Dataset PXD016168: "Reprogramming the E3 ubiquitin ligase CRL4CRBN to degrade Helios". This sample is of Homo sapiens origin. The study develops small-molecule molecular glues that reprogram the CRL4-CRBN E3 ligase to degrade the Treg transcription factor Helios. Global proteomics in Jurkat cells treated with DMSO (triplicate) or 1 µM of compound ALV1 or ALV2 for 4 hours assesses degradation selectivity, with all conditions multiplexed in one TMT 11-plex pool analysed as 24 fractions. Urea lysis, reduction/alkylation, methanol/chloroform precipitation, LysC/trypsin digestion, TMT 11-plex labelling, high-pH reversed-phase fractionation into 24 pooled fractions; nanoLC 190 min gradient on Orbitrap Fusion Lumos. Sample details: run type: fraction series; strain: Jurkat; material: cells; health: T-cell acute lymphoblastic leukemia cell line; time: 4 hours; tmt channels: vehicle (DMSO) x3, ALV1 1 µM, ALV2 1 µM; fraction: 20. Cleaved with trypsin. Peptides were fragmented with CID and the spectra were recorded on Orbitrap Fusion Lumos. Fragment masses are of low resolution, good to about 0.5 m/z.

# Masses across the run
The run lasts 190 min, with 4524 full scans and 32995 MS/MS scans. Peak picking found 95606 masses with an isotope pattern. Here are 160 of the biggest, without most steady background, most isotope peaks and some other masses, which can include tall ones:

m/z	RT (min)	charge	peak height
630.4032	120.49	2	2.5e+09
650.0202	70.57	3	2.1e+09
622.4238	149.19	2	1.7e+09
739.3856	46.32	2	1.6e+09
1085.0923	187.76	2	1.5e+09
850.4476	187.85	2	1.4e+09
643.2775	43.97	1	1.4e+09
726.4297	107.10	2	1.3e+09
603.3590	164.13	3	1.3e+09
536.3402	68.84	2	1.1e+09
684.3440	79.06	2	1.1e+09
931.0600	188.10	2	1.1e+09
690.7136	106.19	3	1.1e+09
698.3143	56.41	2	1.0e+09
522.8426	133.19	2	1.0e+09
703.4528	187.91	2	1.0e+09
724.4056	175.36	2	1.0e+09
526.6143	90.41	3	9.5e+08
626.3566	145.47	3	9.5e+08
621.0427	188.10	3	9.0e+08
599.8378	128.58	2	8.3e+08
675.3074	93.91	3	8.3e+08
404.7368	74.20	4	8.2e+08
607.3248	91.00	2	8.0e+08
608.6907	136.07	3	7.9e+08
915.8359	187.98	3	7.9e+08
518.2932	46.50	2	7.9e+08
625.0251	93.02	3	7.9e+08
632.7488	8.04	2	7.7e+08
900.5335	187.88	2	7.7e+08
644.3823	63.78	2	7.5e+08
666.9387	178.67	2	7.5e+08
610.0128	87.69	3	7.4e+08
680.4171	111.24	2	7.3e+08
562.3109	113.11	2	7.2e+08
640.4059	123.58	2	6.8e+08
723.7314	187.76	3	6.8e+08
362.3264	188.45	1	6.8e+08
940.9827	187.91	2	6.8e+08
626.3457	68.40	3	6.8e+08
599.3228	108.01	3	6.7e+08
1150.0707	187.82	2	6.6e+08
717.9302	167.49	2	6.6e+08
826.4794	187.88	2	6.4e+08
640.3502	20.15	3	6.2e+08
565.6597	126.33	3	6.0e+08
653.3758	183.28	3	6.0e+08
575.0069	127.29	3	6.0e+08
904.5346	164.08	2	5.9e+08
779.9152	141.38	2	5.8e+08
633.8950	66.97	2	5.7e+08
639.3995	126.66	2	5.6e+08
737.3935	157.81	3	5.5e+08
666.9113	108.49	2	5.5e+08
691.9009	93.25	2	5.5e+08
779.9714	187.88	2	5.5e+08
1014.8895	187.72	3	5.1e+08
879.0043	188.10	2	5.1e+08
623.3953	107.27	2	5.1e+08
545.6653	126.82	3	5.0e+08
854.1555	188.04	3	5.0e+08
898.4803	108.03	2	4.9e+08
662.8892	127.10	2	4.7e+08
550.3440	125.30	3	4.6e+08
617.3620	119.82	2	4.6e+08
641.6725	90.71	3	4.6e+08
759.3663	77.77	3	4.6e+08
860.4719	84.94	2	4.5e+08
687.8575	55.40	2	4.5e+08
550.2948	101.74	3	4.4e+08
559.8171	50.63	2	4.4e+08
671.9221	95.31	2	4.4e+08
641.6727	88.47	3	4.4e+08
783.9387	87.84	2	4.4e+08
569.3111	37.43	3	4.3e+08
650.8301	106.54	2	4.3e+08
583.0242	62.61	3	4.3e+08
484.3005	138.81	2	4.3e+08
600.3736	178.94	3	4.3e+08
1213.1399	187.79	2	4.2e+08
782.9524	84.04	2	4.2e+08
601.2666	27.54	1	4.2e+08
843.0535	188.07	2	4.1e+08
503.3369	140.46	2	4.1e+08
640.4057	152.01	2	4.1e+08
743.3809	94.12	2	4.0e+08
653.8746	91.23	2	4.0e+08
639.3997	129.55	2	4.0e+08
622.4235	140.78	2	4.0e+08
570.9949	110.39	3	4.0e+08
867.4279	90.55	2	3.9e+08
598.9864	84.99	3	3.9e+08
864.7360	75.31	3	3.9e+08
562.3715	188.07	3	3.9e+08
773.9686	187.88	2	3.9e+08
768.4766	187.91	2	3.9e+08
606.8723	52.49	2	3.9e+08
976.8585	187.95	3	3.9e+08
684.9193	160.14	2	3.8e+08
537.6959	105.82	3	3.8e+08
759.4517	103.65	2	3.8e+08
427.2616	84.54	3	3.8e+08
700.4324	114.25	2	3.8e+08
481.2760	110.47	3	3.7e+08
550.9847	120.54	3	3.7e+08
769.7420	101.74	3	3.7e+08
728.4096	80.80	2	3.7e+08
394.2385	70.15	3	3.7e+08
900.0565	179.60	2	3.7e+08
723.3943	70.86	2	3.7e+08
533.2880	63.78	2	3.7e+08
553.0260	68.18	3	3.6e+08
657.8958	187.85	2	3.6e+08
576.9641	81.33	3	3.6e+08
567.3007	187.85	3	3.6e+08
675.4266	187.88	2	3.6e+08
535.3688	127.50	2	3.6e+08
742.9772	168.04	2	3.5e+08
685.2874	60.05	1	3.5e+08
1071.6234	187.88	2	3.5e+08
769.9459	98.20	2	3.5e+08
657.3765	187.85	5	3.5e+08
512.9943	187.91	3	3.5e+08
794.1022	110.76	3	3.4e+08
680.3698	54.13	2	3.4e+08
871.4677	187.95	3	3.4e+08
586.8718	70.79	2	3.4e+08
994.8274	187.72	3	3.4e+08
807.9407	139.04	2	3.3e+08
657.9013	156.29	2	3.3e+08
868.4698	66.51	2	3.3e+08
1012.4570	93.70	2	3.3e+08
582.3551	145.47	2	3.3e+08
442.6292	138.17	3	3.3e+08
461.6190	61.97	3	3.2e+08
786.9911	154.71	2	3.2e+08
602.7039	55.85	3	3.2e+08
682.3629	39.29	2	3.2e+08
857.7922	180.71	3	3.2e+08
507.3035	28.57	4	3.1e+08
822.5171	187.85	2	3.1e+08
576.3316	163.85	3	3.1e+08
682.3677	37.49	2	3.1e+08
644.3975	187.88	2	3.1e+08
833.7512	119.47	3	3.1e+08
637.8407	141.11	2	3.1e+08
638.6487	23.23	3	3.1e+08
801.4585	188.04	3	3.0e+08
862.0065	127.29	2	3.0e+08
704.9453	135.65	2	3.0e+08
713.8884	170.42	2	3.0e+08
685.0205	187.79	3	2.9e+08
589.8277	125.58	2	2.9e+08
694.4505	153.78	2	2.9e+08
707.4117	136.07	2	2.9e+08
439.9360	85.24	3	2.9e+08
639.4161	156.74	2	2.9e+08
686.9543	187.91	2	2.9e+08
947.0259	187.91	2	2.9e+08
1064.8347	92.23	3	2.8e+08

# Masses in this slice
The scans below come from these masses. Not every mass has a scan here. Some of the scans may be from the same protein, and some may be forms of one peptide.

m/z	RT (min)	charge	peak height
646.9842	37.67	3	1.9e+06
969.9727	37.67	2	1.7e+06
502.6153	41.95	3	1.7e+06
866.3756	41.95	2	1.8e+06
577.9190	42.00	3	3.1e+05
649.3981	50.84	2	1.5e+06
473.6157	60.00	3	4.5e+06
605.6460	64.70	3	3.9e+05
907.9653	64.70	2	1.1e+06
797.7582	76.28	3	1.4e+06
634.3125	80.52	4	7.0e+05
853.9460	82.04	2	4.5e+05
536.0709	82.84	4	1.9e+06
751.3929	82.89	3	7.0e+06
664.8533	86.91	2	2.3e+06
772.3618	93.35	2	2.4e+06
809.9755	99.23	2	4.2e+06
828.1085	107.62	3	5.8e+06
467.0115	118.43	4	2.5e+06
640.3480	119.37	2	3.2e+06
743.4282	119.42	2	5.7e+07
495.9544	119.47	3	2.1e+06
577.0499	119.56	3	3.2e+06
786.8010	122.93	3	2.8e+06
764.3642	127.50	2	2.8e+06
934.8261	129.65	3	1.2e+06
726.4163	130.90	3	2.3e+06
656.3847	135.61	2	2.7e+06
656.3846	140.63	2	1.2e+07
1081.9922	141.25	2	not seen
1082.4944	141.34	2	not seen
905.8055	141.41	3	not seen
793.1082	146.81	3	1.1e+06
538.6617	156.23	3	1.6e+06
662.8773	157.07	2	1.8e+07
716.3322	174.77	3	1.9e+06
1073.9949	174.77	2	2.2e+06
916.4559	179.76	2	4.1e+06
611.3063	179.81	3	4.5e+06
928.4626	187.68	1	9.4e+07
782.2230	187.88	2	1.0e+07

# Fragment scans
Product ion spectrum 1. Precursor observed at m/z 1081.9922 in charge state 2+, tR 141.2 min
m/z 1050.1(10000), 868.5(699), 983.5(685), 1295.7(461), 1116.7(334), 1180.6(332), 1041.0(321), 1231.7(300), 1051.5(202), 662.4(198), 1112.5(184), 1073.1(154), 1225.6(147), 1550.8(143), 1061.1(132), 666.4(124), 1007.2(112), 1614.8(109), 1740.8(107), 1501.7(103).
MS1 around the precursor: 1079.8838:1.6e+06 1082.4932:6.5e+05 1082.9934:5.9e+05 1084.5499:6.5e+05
Likeliest peptide: (+229.16)-ESGYSDDEIM(+15.99)ELWSTR
Estimated confidence: strong, 90%
Protein: Pogo transposable element with ZNF domain (POGZ, Q7Z3K3)
Peaks accounted for: 868.5 (b6); 983.5 (b7); 1295.7 (y10); 1180.6 (y9); 1051.5 (y8); 662.4 (y5); 1112.5 (b8); 1225.6 (b9); 666.4 (b4); 1614.8 (b12); 1501.7 (b11)

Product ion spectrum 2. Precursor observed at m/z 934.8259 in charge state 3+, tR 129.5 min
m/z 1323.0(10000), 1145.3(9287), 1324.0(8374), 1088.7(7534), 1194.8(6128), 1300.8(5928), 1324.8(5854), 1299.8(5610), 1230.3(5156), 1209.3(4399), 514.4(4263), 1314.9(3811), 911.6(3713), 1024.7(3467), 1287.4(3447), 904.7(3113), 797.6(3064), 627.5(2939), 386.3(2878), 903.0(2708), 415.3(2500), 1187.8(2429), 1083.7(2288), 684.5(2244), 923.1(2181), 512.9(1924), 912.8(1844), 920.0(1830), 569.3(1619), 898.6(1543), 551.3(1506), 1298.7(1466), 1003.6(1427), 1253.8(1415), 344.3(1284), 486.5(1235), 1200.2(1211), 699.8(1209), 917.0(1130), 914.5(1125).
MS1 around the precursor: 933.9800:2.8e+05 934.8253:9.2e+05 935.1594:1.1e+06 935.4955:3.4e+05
Likeliest peptide: (+229.16)-NAVIGLNLYC(+57.02)GGAGLGAGSGGATRPGGR
Estimated confidence: very strong, 99%
Protein: Induced myeloid leukemia cell differentiation protein Mcl-1 (MCL1, Q07820)
Peaks accounted for: 1145.3 (y25(2+)); 1088.7 (y24(2+)); 1194.8 (y26(2+)); 1230.3 (y27(2+)); 1209.3 (b24(2+)); 514.4 (b3); 1314.9 (b27(2+)); 911.6 (b7); 1024.7 (b8); 797.6 (b6); 627.5 (b4); 386.3 (y4); 415.3 (b2); 1187.8 (b9); 1083.7 (y13-NH3); 684.5 (b5); 512.9 (b8(2+)); 912.8 (b7 iso1); 1003.6 (y22(2+)); 344.3 (b1); 1200.2 (b24-H2O(2+)); 699.8 (y17(2+))

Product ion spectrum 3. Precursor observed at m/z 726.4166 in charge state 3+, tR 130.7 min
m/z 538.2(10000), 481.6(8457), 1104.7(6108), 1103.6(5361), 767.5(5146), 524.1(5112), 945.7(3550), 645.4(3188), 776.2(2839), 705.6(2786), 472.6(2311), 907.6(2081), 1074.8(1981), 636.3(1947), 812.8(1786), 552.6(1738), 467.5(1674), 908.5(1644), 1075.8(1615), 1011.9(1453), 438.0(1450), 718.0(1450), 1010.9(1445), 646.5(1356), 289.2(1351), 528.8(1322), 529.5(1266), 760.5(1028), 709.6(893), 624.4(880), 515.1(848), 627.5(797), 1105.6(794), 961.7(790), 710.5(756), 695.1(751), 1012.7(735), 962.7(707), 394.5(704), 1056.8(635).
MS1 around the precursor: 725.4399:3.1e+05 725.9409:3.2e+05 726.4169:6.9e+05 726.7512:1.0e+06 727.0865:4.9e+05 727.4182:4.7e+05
Likeliest peptide: (+229.16)-K(+229.16)VTSSIPVFDLQDGGR
Estimated confidence: very strong, 99%
Protein: Pogo transposable element with ZNF domain (POGZ, Q7Z3K3)
Peaks accounted for: 538.2 (b6(2+)); 481.6 (b5(2+)); 1103.6 (y10); 645.4 (y6); 907.6 (y8); 1074.8 (b6); 636.3 (b8(2+)); 552.6 (y10(2+)); 1075.8 (b6 iso1); 438.0 (b4(2+)); 646.5 (y6 iso1); 289.2 (y3); 760.5 (y7); 709.6 (b9(2+)); 961.7 (b5); 394.5 (b3(2+)); 1056.8 (b6-H2O)

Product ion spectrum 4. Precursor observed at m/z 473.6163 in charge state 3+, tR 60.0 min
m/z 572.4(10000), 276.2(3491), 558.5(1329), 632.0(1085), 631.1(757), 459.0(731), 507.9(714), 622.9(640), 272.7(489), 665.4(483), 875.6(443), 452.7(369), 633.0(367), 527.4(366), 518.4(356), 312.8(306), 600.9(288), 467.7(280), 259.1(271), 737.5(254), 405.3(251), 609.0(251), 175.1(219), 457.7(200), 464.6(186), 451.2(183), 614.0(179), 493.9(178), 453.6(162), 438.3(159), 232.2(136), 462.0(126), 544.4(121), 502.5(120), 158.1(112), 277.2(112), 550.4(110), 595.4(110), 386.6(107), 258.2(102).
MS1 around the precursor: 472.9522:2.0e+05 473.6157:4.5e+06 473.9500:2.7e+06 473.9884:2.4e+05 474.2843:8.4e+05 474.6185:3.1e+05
Likeliest peptide: (+229.16)-GTRPLFLETR
Estimated confidence: very strong, 99%
Protein: Isoform 2 of Cleavage and polyadenylation specificity factor subunit 6 (CPSF6, Q16630-2)
Peaks accounted for: 572.4 (b8(2+)); 276.2 (y2); 622.9 (b9(2+)); 272.7 (b3(2+)); 665.4 (y5); 875.6 (y7); 527.4 (b3-NH3); 518.4 (y4); 467.7 (prec-H2O(3+)); 737.5 (b5-NH3); 405.3 (y3); 175.1 (y1); 544.4 (b3)

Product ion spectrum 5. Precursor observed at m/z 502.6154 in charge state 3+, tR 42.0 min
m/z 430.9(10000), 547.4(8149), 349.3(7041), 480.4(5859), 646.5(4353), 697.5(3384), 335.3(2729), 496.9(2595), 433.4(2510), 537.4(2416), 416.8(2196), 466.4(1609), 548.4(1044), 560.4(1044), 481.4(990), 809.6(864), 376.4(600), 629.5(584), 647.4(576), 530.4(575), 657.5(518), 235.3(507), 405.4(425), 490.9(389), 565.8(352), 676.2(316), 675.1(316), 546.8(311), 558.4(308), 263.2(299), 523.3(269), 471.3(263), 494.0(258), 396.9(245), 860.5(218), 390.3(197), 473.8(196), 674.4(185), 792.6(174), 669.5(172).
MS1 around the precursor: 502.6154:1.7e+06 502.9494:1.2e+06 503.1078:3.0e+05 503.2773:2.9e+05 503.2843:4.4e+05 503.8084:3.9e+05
Likeliest peptide: (+229.16)-C(+57.02)LGHYVNGK(+229.16)
Estimated confidence: very strong, 99%
Protein: Aldehyde dehydrogenase family 16 member A1 (ALDH16A1, Q8IZ83)
Peaks accounted for: 430.9 (b5(2+)); 547.4 (y3); 349.3 (b4(2+)); 480.4 (b6(2+)); 646.5 (y4); 697.5 (b4); 335.3 (y7(3+)); 496.9 (prec-H2O(3+)); 433.4 (y2); 537.4 (b7(2+)); 548.4 (y3 iso1); 560.4 (b3); 809.6 (y5); 376.4 (y1); 629.5 (y4-NH3); 647.4 (y4 iso1); 530.4 (y3-NH3); 405.4 (y5(2+)); 565.8 (b8(2+)); 860.5 (b5); 390.3 (b1)

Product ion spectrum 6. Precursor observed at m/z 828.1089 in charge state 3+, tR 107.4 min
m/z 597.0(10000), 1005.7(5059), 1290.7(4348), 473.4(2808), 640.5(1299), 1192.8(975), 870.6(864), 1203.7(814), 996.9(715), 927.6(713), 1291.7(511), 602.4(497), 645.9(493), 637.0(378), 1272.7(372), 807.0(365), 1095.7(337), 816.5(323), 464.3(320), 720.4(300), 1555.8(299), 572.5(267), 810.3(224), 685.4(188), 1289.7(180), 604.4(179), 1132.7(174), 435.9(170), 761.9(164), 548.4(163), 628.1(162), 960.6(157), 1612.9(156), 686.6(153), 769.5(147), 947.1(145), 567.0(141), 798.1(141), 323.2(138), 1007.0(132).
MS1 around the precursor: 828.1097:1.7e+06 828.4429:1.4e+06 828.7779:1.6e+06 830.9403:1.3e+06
Likeliest peptide: (+229.16)-NLFNNQGN(+0.98)ASPPAGPSNVPK(+229.16)
Estimated confidence: moderate, 75%
Close rivals: (+229.16)-NLFNN(+0.98)QGNASPPAGPSNVPK(+229.16) (very weak, 10%); (+229.16)-NLFN(+0.98)NQGNASPPAGPSNVPK(+229.16) (very weak, 10%)
Protein: FYN-binding protein 1 (FYB1, O15117)
Peaks accounted for, taking the likeliest candidate: 597.0 (y10(2+)); 1005.7 (b18(2+)); 1290.7 (b10); 473.4 (y2); 640.5 (y11(2+)); 1192.8 (y10); 870.6 (y6); 1203.7 (b9); 927.6 (y7); 1291.7 (b10 iso1); 602.4 (b9(2+)); 645.9 (b10(2+)); 637.0 (b10-H2O(2+)); 1272.7 (b10-H2O); 807.0 (b14(2+)); 1095.7 (y9); 464.3 (y7(2+)); 1555.8 (b13); 572.5 (y3); 604.4 (b3); 960.6 (b6); 1612.9 (b14)

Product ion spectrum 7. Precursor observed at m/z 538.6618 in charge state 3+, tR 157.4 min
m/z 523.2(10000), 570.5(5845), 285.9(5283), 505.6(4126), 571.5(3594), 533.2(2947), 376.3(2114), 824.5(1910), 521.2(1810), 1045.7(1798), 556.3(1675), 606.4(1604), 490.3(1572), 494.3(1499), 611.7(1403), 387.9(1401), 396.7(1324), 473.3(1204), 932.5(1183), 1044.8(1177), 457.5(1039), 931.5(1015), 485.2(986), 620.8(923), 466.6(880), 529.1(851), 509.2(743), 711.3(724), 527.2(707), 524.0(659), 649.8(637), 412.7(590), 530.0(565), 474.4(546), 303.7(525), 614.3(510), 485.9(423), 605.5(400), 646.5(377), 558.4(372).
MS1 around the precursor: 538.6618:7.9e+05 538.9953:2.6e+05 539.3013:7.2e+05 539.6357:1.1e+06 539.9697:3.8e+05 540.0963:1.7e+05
Likeliest peptide: (+229.16)-LC(+57.02)LVSEIPPK(+229.16)
Estimated confidence: very strong, 99%
Protein: Cytokine receptor common subunit gamma (IL2RG, P31785)
Peaks accounted for: 523.2 (b7(2+)); 570.5 (y3); 285.9 (y3(2+)); 376.3 (y1); 556.3 (y8(2+)); 473.3 (y2); 1044.8 (b7); 457.5 (b6-H2O(2+)); 931.5 (b6); 485.2 (b2-H2O); 466.6 (b6(2+))

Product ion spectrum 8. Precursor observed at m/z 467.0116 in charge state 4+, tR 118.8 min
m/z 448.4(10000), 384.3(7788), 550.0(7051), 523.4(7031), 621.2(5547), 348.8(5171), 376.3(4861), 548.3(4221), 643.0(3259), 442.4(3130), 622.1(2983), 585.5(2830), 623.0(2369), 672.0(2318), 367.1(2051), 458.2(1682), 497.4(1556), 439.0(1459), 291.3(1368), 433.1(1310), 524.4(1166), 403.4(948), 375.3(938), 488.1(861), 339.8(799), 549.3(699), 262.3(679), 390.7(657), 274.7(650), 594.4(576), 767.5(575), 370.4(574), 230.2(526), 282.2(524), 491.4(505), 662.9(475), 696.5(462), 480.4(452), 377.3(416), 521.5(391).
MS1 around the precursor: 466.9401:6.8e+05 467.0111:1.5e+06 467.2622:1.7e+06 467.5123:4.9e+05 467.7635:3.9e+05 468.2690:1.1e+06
Likeliest peptide: (+229.16)-HRETRQAYAM(+15.99)K(+229.16)
Estimated confidence: weak, 45%
Protein: Serine/threonine-protein kinase DCLK3 (DCLK3, Q9C098), if the peptide is right
Peaks accounted for: 448.4 (y9(3+) or b9(3+)); 523.4 (y2 or b2); 376.3 (y1); 672.0 (y9(2+) or b9(2+)); 367.1 (b1); 497.4 (b10(3+)); 594.4 (y3)

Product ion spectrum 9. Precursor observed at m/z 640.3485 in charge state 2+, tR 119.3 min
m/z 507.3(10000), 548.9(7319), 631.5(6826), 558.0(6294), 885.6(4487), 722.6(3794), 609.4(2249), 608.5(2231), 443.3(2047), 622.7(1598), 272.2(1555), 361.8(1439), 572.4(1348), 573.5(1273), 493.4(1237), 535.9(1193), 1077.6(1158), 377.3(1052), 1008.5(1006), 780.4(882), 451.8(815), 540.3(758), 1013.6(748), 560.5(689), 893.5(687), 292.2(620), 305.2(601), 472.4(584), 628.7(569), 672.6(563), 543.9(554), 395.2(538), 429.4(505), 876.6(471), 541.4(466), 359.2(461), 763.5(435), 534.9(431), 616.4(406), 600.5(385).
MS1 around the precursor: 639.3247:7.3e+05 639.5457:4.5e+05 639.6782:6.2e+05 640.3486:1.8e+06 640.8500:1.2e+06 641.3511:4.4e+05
Likeliest peptide: (+229.16)-EIHLYQTF
Estimated confidence: very strong, 99%
Protein: Cytokine receptor common subunit gamma (IL2RG, P31785)
Peaks accounted for: 507.3 (b6(2+)); 631.5 (prec-H2O(2+)); 558.0 (b7(2+)); 885.6 (b5); 722.6 (b4); 609.4 (b3); 443.3 (b5(2+)); 361.8 (b4(2+)); 377.3 (y3-H2O); 540.3 (y4-H2O); 1013.6 (b6); 472.4 (b2); 395.2 (y3); 359.2 (b1)

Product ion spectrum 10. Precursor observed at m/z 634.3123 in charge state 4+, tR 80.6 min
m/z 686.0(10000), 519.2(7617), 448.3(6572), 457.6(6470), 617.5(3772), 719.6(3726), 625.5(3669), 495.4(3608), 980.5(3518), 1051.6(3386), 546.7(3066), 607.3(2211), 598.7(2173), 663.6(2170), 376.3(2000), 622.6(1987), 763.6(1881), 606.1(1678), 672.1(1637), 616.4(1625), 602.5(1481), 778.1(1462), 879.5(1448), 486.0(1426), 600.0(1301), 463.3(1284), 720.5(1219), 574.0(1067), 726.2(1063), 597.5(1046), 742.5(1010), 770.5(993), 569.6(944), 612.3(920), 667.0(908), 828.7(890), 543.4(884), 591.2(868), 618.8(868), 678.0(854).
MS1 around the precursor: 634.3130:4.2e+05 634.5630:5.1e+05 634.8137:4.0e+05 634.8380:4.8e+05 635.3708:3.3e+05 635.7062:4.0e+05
Likeliest peptide: (+229.16)-RDTLFGPC(+57.02)GHIATC(+57.02)SLC(+57.02)SPR
Estimated confidence: very strong, 99%
Protein: E3 ubiquitin-protein ligase MIB1 (MIB1, Q86YT6)
Peaks accounted for: 686.0 (b10(2+)); 519.2 (b12(3+) or y4); 457.6 (b10(3+)); 617.5 (b9(2+)); 719.6 (y6); 495.4 (b11(3+)); 980.5 (y8); 1051.6 (y9); 602.5 (b3); 778.1 (b12(2+)); 879.5 (y7); 720.5 (y6 iso1); 574.0 (y10-H2O(2+)); 742.5 (b11(2+)); 828.7 (b13(2+))

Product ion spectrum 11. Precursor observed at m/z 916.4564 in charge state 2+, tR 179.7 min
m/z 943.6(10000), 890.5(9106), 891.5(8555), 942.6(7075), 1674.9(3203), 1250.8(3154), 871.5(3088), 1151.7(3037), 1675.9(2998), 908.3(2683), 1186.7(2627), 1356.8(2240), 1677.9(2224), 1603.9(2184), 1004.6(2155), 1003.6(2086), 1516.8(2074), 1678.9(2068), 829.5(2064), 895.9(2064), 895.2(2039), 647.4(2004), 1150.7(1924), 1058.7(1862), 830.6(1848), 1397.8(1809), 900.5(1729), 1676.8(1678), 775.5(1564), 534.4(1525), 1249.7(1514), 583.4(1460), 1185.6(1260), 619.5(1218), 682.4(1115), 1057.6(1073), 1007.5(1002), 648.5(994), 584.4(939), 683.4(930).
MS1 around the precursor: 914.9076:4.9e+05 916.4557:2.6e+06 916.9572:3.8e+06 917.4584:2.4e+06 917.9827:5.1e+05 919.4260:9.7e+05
Likeliest peptide: (+229.16)-SC(+57.02)GIQDIFVFC(+57.02)TR
Estimated confidence: very strong, 99%
Protein: Cyclin-dependent kinase inhibitor 3 (CDKN3, Q16667)
Peaks accounted for: 890.5 (b6); 942.6 (y7); 1003.6 (b7); 829.5 (y6); 647.4 (b4); 1150.7 (b8); 775.5 (b5); 534.4 (b3); 1249.7 (b9); 583.4 (y4); 1185.6 (y9); 619.5 (a4); 682.4 (y5); 1057.6 (y8); 648.5 (b4 iso1)

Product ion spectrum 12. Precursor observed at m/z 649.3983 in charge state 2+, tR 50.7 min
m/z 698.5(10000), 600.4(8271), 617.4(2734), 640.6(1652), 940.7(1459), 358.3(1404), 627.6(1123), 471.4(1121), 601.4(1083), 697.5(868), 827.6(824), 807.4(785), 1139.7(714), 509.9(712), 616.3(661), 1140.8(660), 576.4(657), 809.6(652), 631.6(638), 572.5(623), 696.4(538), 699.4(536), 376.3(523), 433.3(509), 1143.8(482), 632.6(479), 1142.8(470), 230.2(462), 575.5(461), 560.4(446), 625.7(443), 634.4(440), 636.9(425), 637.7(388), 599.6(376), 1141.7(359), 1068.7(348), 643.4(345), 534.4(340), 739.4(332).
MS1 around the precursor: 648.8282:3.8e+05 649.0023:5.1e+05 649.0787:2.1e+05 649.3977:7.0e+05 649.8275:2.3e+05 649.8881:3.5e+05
Likeliest peptide: (+229.16)-QLEPPAGK(+229.16)
Estimated confidence: very strong, 99%
Protein: Rap guanine nucleotide exchange factor 1 (RAPGEF1, Q13905)
Peaks accounted for: 698.5 (y5); 600.4 (b3); 640.6 (prec-H2O(2+)); 940.7 (y7); 358.3 (b1); 471.4 (b2); 601.4 (y4); 697.5 (b4); 827.6 (y6); 809.6 (y6-H2O); 572.5 (a3); 699.4 (y5 iso1); 376.3 (y1); 433.3 (y2)

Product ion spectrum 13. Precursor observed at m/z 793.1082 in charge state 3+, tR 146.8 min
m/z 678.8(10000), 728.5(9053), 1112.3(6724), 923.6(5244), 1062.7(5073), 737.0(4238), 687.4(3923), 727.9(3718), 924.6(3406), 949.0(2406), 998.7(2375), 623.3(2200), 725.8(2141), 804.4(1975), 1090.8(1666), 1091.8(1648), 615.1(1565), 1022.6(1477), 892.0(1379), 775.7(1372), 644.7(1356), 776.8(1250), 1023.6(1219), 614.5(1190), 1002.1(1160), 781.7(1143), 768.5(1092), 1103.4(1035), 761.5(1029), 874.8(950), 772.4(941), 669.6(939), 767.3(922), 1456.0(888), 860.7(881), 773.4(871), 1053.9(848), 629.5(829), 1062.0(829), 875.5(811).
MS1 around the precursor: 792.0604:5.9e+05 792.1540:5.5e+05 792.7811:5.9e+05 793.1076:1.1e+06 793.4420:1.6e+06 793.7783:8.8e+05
Likeliest peptide: (+229.16)-IYITLTGVHQVPTENVQVH
Estimated confidence: very strong, 99%
Protein: Calcyclin-binding protein (CACYBP, Q9HB71)
Peaks accounted for: 678.8 (b10(2+)); 923.6 (y8); 727.9 (b11(2+)); 924.6 (y8 iso1); 949.0 (b15(2+)); 1090.8 (b8); 1022.6 (y9); 892.0 (b14(2+)); 644.7 (y11(2+)); 1023.6 (y9 iso1); 614.5 (b9(2+)); 669.6 (b10-H2O(2+)); 1062.0 (b17(2+))

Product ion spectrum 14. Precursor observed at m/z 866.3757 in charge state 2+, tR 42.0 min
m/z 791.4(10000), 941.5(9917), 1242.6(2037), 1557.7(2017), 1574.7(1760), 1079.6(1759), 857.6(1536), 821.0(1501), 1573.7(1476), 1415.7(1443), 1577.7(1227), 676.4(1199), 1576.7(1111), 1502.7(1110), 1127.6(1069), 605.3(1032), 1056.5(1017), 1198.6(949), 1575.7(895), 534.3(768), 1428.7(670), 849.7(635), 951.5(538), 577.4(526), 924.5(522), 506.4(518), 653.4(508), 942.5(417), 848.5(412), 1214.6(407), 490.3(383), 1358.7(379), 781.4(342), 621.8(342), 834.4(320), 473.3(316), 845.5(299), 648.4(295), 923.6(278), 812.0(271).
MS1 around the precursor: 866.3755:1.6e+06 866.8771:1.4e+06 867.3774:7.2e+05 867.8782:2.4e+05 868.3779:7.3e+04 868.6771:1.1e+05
Likeliest peptide: (+229.16)-SGC(+57.02)AADC(+57.02)QYWER
Estimated confidence: very strong, 99%
Protein: Proteasome subunit beta type-8 (PSMB8, P28062)
Peaks accounted for: 791.4 (b6); 941.5 (y6); 1242.6 (b9); 1557.7 (b11); 1079.6 (b8); 857.6 (prec-H2O(2+)); 1415.7 (y11); 676.4 (b5); 1127.6 (y8); 605.3 (b4); 1056.5 (y7); 1198.6 (y9); 534.3 (b3); 1428.7 (b10); 951.5 (b7); 577.4 (a4); 924.5 (y6-NH3); 506.4 (a3); 653.4 (y4); 942.5 (y6 iso1); 1214.6 (a9); 490.3 (y3); 1358.7 (y10); 781.4 (y5); 473.3 (y3-NH3); 648.4 (a5)

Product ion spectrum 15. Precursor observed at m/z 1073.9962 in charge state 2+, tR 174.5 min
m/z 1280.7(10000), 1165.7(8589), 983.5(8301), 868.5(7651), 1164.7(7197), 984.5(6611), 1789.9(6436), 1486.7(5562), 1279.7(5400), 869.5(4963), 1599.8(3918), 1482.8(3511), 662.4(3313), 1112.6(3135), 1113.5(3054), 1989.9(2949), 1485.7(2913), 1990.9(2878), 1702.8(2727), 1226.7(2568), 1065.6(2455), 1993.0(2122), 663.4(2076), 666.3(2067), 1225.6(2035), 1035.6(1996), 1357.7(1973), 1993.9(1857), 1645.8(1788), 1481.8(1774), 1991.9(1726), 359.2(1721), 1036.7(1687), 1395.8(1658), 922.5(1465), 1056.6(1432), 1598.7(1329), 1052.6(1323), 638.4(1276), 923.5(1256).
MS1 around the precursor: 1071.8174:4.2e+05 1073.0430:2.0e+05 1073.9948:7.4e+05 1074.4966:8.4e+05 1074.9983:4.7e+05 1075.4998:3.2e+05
Compared with scan 1, the neutral mass is about 15.99 Da lighter. The peaks in common include scan 1's b4, b6, b7, b8, b9 and y5. Shifted by that mass: that scan's b11 to 1485.7, b12 to 1598.7, y8 to 1035.6, y9 to 1164.7, y10 to 1279.7.
Likeliest peptide: (+229.16)-ESGYSDDEIMELWSTR
Estimated confidence: very strong, 99%
Protein: Pogo transposable element with ZNF domain (POGZ, Q7Z3K3)
Peaks accounted for: 983.5 (b7); 868.5 (b6); 1164.7 (y9); 984.5 (b7 iso1); 1279.7 (y10); 869.5 (b6 iso1); 662.4 (y5); 1112.6 (b8); 1485.7 (b11); 666.3 (b4); 1225.6 (b9); 1035.6 (y8); 1481.8 (y12); 359.2 (b1); 922.5 (y7); 1598.7 (b12); 638.4 (a4)

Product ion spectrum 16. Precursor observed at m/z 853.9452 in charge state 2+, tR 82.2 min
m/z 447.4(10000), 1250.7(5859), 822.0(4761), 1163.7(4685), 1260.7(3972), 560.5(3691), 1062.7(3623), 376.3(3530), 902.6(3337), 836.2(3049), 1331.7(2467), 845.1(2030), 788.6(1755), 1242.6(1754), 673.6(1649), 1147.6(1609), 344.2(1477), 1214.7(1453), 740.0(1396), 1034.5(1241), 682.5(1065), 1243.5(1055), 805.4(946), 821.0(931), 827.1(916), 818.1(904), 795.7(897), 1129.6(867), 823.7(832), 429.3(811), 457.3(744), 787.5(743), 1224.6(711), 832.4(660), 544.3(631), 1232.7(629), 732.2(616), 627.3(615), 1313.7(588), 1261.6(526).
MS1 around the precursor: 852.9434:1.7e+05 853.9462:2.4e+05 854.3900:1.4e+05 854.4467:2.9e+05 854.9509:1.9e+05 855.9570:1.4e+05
Likeliest peptide: VEDLSTC(+57.02)NDLIAK(+229.16)
Estimated confidence: very strong, 99%
Protein: Oxysterol-binding protein 1 (OSBP, P22059)
Peaks accounted for: 447.4 (y2); 1250.7 (y9); 1163.7 (y8); 1260.7 (b11); 560.5 (y3); 1062.7 (y7); 376.3 (y1); 902.6 (y6); 1331.7 (b12); 845.1 (prec-H2O(2+)); 788.6 (y5); 1242.6 (b11-H2O); 673.6 (y4); 1147.6 (b10); 344.2 (b3); 740.0 (y11(2+)); 1034.5 (b9); 682.5 (y10(2+)); 1243.5 (b11-H2O iso1); 805.4 (b7); 795.7 (y12-H2O(2+)); 1129.6 (b10-H2O); 429.3 (a4); 457.3 (b4); 787.5 (b7-H2O); 544.3 (b5); 627.3 (b6-H2O); 1313.7 (b12-H2O); 1261.6 (b11 iso1)

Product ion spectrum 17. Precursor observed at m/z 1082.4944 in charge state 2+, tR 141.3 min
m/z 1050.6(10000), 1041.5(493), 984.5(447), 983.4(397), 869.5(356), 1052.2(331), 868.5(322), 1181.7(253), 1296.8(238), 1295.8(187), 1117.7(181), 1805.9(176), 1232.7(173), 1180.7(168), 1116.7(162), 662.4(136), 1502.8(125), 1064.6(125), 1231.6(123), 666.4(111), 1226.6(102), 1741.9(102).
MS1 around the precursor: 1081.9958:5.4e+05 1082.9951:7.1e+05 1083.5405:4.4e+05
Likeliest peptide: (+229.16)-ESGYSDDEIM(+15.99)ELWSTR selected as M+1
Estimated confidence: strong, 90%
Protein: Pogo transposable element with ZNF domain (POGZ, Q7Z3K3)
Peaks accounted for: 983.4 (b7); 868.5 (b6); 662.4 (y5); 666.4 (b4)

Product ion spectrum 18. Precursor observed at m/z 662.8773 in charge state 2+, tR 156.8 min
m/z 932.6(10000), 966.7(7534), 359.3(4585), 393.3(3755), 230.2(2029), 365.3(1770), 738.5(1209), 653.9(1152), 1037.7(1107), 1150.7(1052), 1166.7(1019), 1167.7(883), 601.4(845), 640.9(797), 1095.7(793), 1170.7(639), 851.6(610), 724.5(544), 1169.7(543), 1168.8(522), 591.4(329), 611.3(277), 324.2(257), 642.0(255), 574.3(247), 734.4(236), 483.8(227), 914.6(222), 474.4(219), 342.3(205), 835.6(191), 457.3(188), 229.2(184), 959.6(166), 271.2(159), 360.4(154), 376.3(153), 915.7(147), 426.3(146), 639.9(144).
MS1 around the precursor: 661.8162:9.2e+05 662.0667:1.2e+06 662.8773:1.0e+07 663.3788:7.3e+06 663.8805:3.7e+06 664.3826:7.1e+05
Likeliest peptide: (+229.16)-YPTFIDALR
Estimated confidence: very strong, 99%
Protein: Pescadillo homolog (PES1, O00541)
Peaks accounted for: 932.6 (y8); 966.7 (b6); 359.3 (y3); 393.3 (b1); 365.3 (a1); 738.5 (b4); 653.9 (prec-H2O(2+)); 1037.7 (b7); 1150.7 (b8); 851.6 (b5); 591.4 (b3); 734.4 (y6); 914.6 (y8-H2O); 474.4 (y4); 342.3 (y3-NH3); 457.3 (y4-NH3); 271.2 (y2-NH3); 360.4 (y3 iso1); 915.7 (y8-H2O iso1)

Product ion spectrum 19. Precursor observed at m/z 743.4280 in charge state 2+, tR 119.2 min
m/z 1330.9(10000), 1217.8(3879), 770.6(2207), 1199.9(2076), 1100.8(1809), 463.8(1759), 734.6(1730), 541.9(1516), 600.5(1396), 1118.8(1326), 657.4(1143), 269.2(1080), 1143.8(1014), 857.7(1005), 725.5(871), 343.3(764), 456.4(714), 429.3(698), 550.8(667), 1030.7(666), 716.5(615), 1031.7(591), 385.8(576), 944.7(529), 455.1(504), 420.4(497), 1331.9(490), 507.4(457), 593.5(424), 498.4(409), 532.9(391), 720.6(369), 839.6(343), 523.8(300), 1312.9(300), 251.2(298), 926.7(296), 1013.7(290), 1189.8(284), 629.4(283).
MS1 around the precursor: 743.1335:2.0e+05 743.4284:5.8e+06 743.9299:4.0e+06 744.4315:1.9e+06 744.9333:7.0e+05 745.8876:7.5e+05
Likeliest peptide: (+229.16)-ILGSGISSSSVLH
Estimated confidence: very strong, 99%
Protein: T-complex protein 1 subunit theta (CCT8, P50990)
Peaks accounted for: 1330.9 (b12); 1217.8 (b11); 770.6 (b6); 1199.9 (b11-H2O); 1100.8 (b10-H2O); 734.6 (prec-H2O(2+)); 600.5 (b4); 1118.8 (b10); 657.4 (b5); 269.2 (y2); 1143.8 (y12); 857.7 (b7); 343.3 (b1); 456.4 (b2); 1030.7 (y11); 716.5 (y7); 1031.7 (b9); 944.7 (b8); 1331.9 (b12 iso1); 839.6 (b7-H2O); 1312.9 (b12-H2O); 926.7 (b8-H2O); 1013.7 (b9-H2O); 1189.8 (a11); 629.4 (y6)

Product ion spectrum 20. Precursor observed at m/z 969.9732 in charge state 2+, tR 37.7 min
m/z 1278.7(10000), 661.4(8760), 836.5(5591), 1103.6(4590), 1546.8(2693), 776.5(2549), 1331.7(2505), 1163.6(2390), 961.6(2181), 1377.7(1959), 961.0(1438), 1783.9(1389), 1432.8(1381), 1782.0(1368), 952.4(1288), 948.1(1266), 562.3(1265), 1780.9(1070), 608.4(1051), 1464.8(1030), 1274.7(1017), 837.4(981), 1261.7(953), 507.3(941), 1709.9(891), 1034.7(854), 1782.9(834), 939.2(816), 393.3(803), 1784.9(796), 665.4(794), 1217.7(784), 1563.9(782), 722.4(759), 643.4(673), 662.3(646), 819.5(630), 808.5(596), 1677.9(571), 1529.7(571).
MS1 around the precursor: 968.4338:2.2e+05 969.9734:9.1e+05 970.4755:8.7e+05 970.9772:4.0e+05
Likeliest peptide: (+229.16)-YNTGGNPTEDVSVNSR
Estimated confidence: very strong, 99%
Protein: FYN-binding protein 1 (FYB1, O15117)
Peaks accounted for: 1278.7 (b10); 661.4 (y6); 836.5 (b6); 1103.6 (y10); 1546.8 (y15); 776.5 (y7); 1331.7 (y13); 1163.6 (b9); 1377.7 (b11); 961.0 (prec-H2O(2+)); 1432.8 (y14); 562.3 (y5); 608.4 (b3); 1464.8 (b12); 1274.7 (y12); 837.4 (b6 iso1); 1261.7 (b10-NH3); 507.3 (b2); 1034.7 (b8); 393.3 (b1); 665.4 (b4); 1217.7 (y11); 1563.9 (b13); 722.4 (b5); 643.4 (y6-H2O); 662.3 (y6 iso1); 819.5 (b6-NH3); 808.5 (a6); 1677.9 (b14); 1529.7 (y15-NH3)

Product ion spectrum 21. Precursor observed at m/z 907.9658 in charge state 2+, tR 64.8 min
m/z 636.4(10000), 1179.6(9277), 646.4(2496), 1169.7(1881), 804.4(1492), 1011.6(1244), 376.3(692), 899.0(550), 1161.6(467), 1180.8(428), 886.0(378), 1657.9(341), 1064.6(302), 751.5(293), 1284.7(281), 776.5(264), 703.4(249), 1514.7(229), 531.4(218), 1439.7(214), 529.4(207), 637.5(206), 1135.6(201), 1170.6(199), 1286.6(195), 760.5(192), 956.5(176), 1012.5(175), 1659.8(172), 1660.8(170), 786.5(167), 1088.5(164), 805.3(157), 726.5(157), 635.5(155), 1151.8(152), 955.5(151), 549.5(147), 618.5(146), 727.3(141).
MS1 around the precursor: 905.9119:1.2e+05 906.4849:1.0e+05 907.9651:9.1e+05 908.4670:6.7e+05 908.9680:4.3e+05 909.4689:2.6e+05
Likeliest peptide: (+229.16)-ATEDGTPYDPYK(+229.16)
Estimated confidence: very strong, 99%
Protein: Oxysterol-binding protein 1 (OSBP, P22059)
Peaks accounted for: 636.4 (y3); 1179.6 (b9); 646.4 (b4); 1169.7 (y8); 804.4 (b6); 1011.6 (y6); 376.3 (y1); 899.0 (prec-H2O(2+)); 1161.6 (b9-H2O); 1064.6 (b8); 751.5 (y4); 1284.7 (y9); 776.5 (a6); 703.4 (b5); 1514.7 (y11); 531.4 (b3); 1439.7 (b11); 637.5 (y3 iso1); 1170.6 (y8 iso1); 1012.5 (y6 iso1); 786.5 (b6-H2O); 805.3 (b6 iso1)

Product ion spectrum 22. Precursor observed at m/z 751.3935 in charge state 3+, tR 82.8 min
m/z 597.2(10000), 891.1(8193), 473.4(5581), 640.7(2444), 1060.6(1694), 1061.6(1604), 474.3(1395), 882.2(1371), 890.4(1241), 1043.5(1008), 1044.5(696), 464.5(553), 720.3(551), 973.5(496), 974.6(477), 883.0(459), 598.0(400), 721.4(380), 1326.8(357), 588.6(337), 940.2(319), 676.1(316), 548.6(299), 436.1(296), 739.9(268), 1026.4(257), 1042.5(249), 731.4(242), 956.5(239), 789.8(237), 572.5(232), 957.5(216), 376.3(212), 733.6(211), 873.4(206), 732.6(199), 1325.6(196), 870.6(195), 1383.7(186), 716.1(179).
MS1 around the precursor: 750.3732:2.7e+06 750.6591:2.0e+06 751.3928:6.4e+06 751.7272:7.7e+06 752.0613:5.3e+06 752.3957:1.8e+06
Likeliest peptide: NLFNNQGNASPPAGPSNVPK(+229.16)
Estimated confidence: very strong, 99%
Protein: FYN-binding protein 1 (FYB1, O15117)
Peaks accounted for: 597.2 (y10(2+)); 473.4 (y2); 640.7 (y11(2+)); 1060.6 (b10); 474.3 (y2 iso1); 890.4 (b18(2+)); 1043.5 (b10-NH3); 1044.5 (b10-NH3 iso1); 464.5 (y7(2+)); 973.5 (b9); 676.1 (y12(2+)); 548.6 (y9(2+)); 436.1 (y6(2+)); 1042.5 (b10-H2O); 731.4 (b6); 956.5 (b9-NH3); 572.5 (y3); 376.3 (y1); 1325.6 (b13); 870.6 (y6)

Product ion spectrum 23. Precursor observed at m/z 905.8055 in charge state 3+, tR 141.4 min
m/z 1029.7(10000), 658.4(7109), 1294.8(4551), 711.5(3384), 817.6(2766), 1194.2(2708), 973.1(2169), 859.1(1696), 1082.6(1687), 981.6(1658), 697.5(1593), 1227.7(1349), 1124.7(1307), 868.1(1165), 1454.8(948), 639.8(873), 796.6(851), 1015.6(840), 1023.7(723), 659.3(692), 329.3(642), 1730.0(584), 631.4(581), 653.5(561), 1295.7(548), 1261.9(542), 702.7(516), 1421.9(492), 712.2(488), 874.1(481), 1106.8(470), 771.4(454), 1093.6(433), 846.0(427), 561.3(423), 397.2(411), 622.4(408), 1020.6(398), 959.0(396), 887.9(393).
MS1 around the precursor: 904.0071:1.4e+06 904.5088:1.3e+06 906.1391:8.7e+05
Likeliest peptide: (+229.16)-VPAGVQELTHC(+57.02)PDTPLLPPSDSR
Estimated confidence: very strong, 99%
Protein: Isoform 6 of Ankyrin repeat and KH domain-containing protein 1 (ANKHD1, Q8IWZ3-6)
Peaks accounted for: 1029.7 (b17(2+)); 658.4 (y6); 1294.8 (y12); 711.5 (b11(2+)); 817.6 (b13(2+)); 1194.2 (y22(2+)); 973.1 (b16(2+)); 859.1 (b14-H2O(2+)); 1082.6 (y10); 981.6 (y9); 1227.7 (b21(2+)); 1124.7 (b9); 868.1 (b14(2+)); 1454.8 (y13); 796.6 (y14(2+)); 1023.7 (b8); 659.3 (y6 iso1); 329.3 (b1); 631.4 (b10(2+)); 653.5 (b5); 1295.7 (y12 iso1); 1261.9 (b10); 1421.9 (b11); 1106.8 (b9-H2O); 771.4 (y7); 561.3 (y5); 1020.6 (b17-H2O(2+)); 959.0 (y17-H2O(2+))

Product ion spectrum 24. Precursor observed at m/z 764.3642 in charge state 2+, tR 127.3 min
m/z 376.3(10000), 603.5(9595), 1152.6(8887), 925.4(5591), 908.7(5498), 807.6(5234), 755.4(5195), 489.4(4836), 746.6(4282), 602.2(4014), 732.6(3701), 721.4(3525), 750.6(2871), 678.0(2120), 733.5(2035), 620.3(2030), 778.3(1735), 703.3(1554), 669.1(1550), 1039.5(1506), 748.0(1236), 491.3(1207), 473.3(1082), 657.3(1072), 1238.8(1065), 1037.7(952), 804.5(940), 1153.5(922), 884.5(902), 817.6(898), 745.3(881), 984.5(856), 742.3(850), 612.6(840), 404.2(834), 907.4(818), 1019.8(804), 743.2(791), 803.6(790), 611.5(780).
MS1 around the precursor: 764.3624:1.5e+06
Likeliest peptide: (+42.01)-MDDSETGFNLK(+229.16)
Estimated confidence: very strong, 99%
Protein: Ceramide-1-phosphate transfer protein (CPTP, Q5TA50)
Peaks accounted for: 376.3 (y1); 603.5 (y3); 1152.6 (b10); 925.4 (b8); 908.7 (y6); 807.6 (y5); 755.4 (prec-H2O(2+)); 489.4 (y2); 602.2 (b5-H2O); 732.6 (y4-H2O); 721.4 (b6); 750.6 (y4); 678.0 (y10(2+)); 620.3 (b5); 778.3 (b7); 703.3 (b6-H2O); 669.1 (y10-H2O(2+)); 1039.5 (b9); 491.3 (b4); 473.3 (b4-H2O); 1037.7 (y7); 1153.5 (b10 iso1); 404.2 (b3); 907.4 (b8-H2O); 611.5 (y9-H2O(2+))

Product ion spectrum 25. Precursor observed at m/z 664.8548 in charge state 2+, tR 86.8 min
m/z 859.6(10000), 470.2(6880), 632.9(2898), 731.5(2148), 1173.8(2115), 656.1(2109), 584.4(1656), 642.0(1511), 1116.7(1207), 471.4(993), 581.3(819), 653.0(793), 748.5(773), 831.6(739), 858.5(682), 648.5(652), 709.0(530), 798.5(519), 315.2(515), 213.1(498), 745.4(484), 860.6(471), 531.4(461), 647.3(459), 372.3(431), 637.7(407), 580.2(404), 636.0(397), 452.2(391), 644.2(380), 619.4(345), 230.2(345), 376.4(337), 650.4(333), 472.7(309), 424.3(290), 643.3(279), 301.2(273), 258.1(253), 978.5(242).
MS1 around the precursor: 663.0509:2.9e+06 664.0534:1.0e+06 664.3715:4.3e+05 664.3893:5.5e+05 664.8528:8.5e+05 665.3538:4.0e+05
Likeliest peptide: (+229.16)-AAVLFQPC(+57.02)GH
Estimated confidence: very strong, 99%
Protein: E3 ubiquitin-protein ligase MIB1 (MIB1, Q86YT6)
Peaks accounted for: 859.6 (b6); 470.2 (y4); 731.5 (b5); 1173.8 (b9); 656.1 (prec-H2O(2+)); 584.4 (b4); 1116.7 (b8); 471.4 (b3); 581.3 (y5-NH3); 831.6 (a6); 858.5 (y7); 213.1 (y2); 745.4 (y6); 860.6 (b6 iso1); 372.3 (b2); 452.2 (y4-H2O); 301.2 (b1)

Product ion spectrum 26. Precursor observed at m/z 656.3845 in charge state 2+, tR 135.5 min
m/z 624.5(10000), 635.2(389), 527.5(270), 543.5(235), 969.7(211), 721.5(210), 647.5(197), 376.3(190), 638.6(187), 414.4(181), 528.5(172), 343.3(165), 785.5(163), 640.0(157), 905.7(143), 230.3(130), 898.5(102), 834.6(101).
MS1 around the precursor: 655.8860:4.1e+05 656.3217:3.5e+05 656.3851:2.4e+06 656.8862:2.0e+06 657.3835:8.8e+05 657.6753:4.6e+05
Likeliest peptide: (+229.16)-LAIM(+15.99)MMK(+229.16)
Estimated confidence: moderate, 70%
Close rivals: (+229.16)-LAIMM(+15.99)MK(+229.16) (very weak, 10%); (+229.16)-LAIMMM(+15.99)K(+229.16) (very weak, 10%)
Protein: Pescadillo homolog (PES1, O00541)
Peaks accounted for, taking the likeliest candidate: 527.5 (b3); 969.7 (y6); 376.3 (y1); 414.4 (b2); 343.3 (b1)

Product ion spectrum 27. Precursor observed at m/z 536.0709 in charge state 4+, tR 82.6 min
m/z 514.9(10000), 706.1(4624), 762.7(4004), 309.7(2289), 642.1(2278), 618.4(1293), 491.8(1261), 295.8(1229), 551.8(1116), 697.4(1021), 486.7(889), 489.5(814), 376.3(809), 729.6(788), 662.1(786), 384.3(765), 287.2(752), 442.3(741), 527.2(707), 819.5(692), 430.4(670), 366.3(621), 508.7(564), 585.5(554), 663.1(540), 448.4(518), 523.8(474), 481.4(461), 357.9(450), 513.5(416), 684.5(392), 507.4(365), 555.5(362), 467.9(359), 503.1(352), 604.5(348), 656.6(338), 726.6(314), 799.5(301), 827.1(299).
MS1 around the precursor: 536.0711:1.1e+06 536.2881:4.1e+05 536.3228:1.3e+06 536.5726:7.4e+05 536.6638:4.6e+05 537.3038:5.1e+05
Likeliest peptide: (+229.16)-GPPHLQIRPPSQDLK(+229.16)
Estimated confidence: very strong, 99%
Protein: Endoplasmic reticulum mannosyl-oligosaccharide 1,2-alpha-mannosidase (MAN1B1, Q9UKM7)
Peaks accounted for: 706.1 (y10(2+)); 762.7 (y11(2+)); 309.7 (b4(2+)); 642.1 (y9(2+)); 618.4 (b4); 551.8 (b13(3+)); 486.7 (b7(2+)); 489.5 (y2); 376.3 (y1); 662.1 (b10(2+)); 384.3 (b2); 287.2 (b1); 819.5 (y5); 585.5 (y8(2+)); 481.4 (b3); 507.4 (y7(2+)); 604.5 (y3); 827.1 (b13(2+))

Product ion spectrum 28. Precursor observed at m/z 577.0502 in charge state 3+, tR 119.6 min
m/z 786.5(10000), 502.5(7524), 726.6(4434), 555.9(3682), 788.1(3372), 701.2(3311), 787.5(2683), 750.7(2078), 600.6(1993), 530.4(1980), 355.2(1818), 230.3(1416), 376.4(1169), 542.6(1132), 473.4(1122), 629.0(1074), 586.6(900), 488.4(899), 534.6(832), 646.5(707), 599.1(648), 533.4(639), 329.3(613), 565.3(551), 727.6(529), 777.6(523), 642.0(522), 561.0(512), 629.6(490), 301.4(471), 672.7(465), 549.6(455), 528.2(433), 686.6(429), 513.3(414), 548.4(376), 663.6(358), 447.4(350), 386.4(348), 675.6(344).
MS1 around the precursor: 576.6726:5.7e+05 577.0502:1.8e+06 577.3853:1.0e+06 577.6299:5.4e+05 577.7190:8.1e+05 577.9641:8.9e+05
Likeliest peptide: (+229.16)-VGFLK(+229.16)PVGPK(+229.16)
Estimated confidence: very strong, 99%
Protein: FYN-binding protein 1 (FYB1, O15117)
Peaks accounted for: 502.5 (b5(2+)); 726.6 (y5); 701.2 (y9(2+)); 600.6 (b7(2+)); 530.4 (y3); 376.4 (y1); 542.6 (y6(2+)); 473.4 (y2); 629.0 (b8(2+)); 646.5 (b4); 599.1 (y7(2+)); 533.4 (b3); 329.3 (b1); 727.6 (y5 iso1); 301.4 (a1); 672.7 (y8(2+)); 386.4 (b2)

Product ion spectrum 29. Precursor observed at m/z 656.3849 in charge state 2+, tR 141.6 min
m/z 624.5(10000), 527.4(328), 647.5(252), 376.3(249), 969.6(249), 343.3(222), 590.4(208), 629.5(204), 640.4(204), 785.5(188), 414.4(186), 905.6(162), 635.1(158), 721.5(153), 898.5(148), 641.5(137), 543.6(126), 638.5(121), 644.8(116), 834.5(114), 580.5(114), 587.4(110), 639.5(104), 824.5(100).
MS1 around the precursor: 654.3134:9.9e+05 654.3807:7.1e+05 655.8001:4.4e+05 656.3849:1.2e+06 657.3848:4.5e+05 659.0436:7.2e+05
Likeliest peptide: (+229.16)-LAIM(+15.99)MMK(+229.16)
Estimated confidence: moderate, 65%
Close rivals: (+229.16)-LAIMM(+15.99)MK(+229.16) (very weak, 15%); (+229.16)-LAIMMM(+15.99)K(+229.16) (very weak, 10%)
Protein: Pescadillo homolog (PES1, O00541)
Peaks accounted for, taking the likeliest candidate: 527.4 (b3); 647.5 (prec-H2O(2+)); 376.3 (y1); 969.6 (y6); 343.3 (b1); 638.5 (y3)

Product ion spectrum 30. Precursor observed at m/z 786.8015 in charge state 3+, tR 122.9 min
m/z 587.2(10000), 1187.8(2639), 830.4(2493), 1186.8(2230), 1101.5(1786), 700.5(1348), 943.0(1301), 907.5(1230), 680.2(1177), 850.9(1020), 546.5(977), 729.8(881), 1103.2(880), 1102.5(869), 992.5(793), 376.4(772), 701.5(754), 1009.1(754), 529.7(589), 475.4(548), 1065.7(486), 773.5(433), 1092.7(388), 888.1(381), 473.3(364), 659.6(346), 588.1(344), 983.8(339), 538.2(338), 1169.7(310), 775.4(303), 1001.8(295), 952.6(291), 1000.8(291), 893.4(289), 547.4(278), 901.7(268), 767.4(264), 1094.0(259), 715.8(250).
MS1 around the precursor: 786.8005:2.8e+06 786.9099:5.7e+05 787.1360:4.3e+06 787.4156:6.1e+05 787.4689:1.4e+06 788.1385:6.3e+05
Likeliest peptide: no reliable match

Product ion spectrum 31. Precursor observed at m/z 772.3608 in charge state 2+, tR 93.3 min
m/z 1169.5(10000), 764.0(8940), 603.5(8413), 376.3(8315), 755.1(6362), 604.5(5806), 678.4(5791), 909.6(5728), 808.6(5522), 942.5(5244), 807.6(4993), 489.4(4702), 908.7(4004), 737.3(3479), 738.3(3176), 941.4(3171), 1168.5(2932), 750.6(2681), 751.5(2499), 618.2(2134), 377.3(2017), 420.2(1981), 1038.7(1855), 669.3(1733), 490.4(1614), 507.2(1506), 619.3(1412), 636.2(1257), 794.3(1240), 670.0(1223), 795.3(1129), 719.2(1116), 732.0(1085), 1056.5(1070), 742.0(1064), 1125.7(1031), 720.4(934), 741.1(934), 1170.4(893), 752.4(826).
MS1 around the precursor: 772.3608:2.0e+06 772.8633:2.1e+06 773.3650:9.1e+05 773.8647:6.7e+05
Relative to scan 24, the neutral mass is about 15.99 Da heavier. Recurring here: that scan's y1, y2, y3, y4, y5 and y6. Shifted by that mass: scan 24's b3 to 420.2, b4 to 507.2, b5 to 636.2, b6 to 737.3, b7 to 794.3.
Likeliest peptide: (+42.01)-M(+15.99)DDSETGFNLK(+229.16)
Estimated confidence: very strong, 99%
Protein: Ceramide-1-phosphate transfer protein (CPTP, Q5TA50)
Peaks accounted for: 603.5 (y3); 376.3 (y1); 807.6 (y5); 489.4 (y2); 908.7 (y6); 737.3 (b6); 941.4 (b8); 1168.5 (b10); 750.6 (y4); 618.2 (b5-H2O); 377.3 (y1 iso1); 420.2 (b3); 490.4 (y2 iso1); 507.2 (b4); 636.2 (b5); 794.3 (b7); 719.2 (b6-H2O)

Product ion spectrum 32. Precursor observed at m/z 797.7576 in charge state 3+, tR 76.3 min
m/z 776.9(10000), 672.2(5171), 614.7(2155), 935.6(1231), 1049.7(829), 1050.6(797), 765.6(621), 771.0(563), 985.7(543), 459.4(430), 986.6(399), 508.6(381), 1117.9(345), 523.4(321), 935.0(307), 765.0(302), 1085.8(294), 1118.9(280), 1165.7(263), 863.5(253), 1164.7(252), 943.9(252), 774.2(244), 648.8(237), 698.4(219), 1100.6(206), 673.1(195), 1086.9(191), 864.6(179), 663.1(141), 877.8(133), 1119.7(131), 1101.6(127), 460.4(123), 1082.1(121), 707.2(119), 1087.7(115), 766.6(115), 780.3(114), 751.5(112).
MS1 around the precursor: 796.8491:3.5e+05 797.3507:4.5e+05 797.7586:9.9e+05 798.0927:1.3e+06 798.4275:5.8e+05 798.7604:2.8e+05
Likeliest peptide: (+229.16)-GNLSGK(+229.16)PDDWPQDM(+15.99)K(+229.16)
Estimated confidence: very strong, 99%
Protein: Leukocyte receptor cluster member 8 (LENG8, Q96PV6)
Peaks accounted for: 672.2 (b9(2+)); 614.7 (b8(2+)); 1049.7 (y6); 508.6 (b6(2+)); 523.4 (y2); 765.0 (b10(2+)); 863.5 (y5); 1164.7 (y7); 864.6 (y5 iso1)

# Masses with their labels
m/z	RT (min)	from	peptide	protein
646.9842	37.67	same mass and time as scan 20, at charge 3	(+229.16)-YNTGGNPTEDVSVNSR	FYB1
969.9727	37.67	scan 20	(+229.16)-YNTGGNPTEDVSVNSR	FYB1
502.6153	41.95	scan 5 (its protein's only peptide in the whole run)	(+229.16)-C(+57.02)LGHYVNGK(+229.16)	ALDH16A1 (rests on one peptide)
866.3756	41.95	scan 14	(+229.16)-SGC(+57.02)AADC(+57.02)QYWER	PSMB8
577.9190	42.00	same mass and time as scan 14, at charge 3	(+229.16)-SGC(+57.02)AADC(+57.02)QYWER	PSMB8
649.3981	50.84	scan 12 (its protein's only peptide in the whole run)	(+229.16)-QLEPPAGK(+229.16)	RAPGEF1 (rests on one peptide)
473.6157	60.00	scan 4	(+229.16)-GTRPLFLETR	CPSF6
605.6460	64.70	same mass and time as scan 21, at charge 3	(+229.16)-ATEDGTPYDPYK(+229.16)	OSBP
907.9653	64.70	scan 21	(+229.16)-ATEDGTPYDPYK(+229.16)	OSBP
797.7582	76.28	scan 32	(+229.16)-GNLSGK(+229.16)PDDWPQDM(+15.99)K(+229.16)	LENG8
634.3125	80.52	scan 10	(+229.16)-RDTLFGPC(+57.02)GHIATC(+57.02)SLC(+57.02)SPR	MIB1
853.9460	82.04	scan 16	VEDLSTC(+57.02)NDLIAK(+229.16)	OSBP
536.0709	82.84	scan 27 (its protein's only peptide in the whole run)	(+229.16)-GPPHLQIRPPSQDLK(+229.16)	MAN1B1 (rests on one peptide)
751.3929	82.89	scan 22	NLFNNQGNASPPAGPSNVPK(+229.16)	FYB1
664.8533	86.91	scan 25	(+229.16)-AAVLFQPC(+57.02)GH	MIB1
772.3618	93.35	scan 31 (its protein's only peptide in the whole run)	(+42.01)-M(+15.99)DDSETGFNLK(+229.16)	CPTP (rests on one peptide)
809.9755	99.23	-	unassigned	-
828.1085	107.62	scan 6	(+229.16)-NLFNNQGN(+0.98)ASPPAGPSNVPK(+229.16) (site uncertain)	FYB1
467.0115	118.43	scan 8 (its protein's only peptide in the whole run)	(+229.16)-HRETRQAYAM(+15.99)K(+229.16) (only a guess)	DCLK3, if the peptide is right (rests on one peptide)
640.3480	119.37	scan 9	(+229.16)-EIHLYQTF	IL2RG
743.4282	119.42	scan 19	(+229.16)-ILGSGISSSSVLH	CCT8
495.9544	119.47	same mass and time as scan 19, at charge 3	(+229.16)-ILGSGISSSSVLH	CCT8
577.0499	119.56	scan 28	(+229.16)-VGFLK(+229.16)PVGPK(+229.16)	FYB1
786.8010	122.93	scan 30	unassigned	-
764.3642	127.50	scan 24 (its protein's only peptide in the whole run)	(+42.01)-MDDSETGFNLK(+229.16)	CPTP (rests on one peptide)
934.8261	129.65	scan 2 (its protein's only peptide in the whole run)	(+229.16)-NAVIGLNLYC(+57.02)GGAGLGAGSGGATRPGGR	MCL1 (rests on one peptide)
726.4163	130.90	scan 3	(+229.16)-K(+229.16)VTSSIPVFDLQDGGR	POGZ
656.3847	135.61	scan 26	(+229.16)-LAIM(+15.99)MMK(+229.16) (site uncertain)	PES1
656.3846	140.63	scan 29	(+229.16)-LAIM(+15.99)MMK(+229.16) (site uncertain)	PES1
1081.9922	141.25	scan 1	(+229.16)-ESGYSDDEIM(+15.99)ELWSTR	POGZ
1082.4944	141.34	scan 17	(+229.16)-ESGYSDDEIM(+15.99)ELWSTR selected as M+1	POGZ
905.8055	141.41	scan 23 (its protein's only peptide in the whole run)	(+229.16)-VPAGVQELTHC(+57.02)PDTPLLPPSDSR	ANKHD1 (rests on one peptide)
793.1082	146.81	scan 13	(+229.16)-IYITLTGVHQVPTENVQVH	CACYBP
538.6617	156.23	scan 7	(+229.16)-LC(+57.02)LVSEIPPK(+229.16)	IL2RG
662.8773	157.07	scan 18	(+229.16)-YPTFIDALR	PES1
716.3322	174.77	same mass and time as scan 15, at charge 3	(+229.16)-ESGYSDDEIMELWSTR	POGZ
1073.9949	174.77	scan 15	(+229.16)-ESGYSDDEIMELWSTR	POGZ
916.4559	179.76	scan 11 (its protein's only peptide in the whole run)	(+229.16)-SC(+57.02)GIQDIFVFC(+57.02)TR	CDKN3 (rests on one peptide)
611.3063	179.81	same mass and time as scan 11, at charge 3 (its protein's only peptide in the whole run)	(+229.16)-SC(+57.02)GIQDIFVFC(+57.02)TR	CDKN3 (rests on one peptide)
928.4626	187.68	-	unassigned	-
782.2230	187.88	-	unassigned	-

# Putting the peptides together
- Scans 1, 3, 15 and 17: 2 peptides of Pogo transposable element with ZNF domain (POGZ, Q7Z3K3). These scans cover residues 359-374 and 1196-1211 of its 1410 residues.
- Scans 6, 20, 22 and 28: 3 peptides of FYN-binding protein 1 (FYB1, O15117). These scans cover residues 4-19, 37-56 and 107-116 of its 783 residues.
- Scans 7 and 9: 2 peptides of Cytokine receptor common subunit gamma (IL2RG, P31785). These scans cover residues 121-128 and 329-338 of its 369 residues.
- Scans 10 and 25: 2 peptides of E3 ubiquitin-protein ligase MIB1 (MIB1, Q86YT6). These scans cover residues 827-846 and 874-883 of its 1006 residues.
- Scans 16 and 21: 2 peptides of Oxysterol-binding protein 1 (OSBP, P22059). These scans cover residues 218-230 and 757-768 of its 807 residues.
- Scans 18, 26 and 29: 2 peptides of Pescadillo homolog (PES1, O00541). These scans cover residues 124-132 and 535-541 of its 588 residues.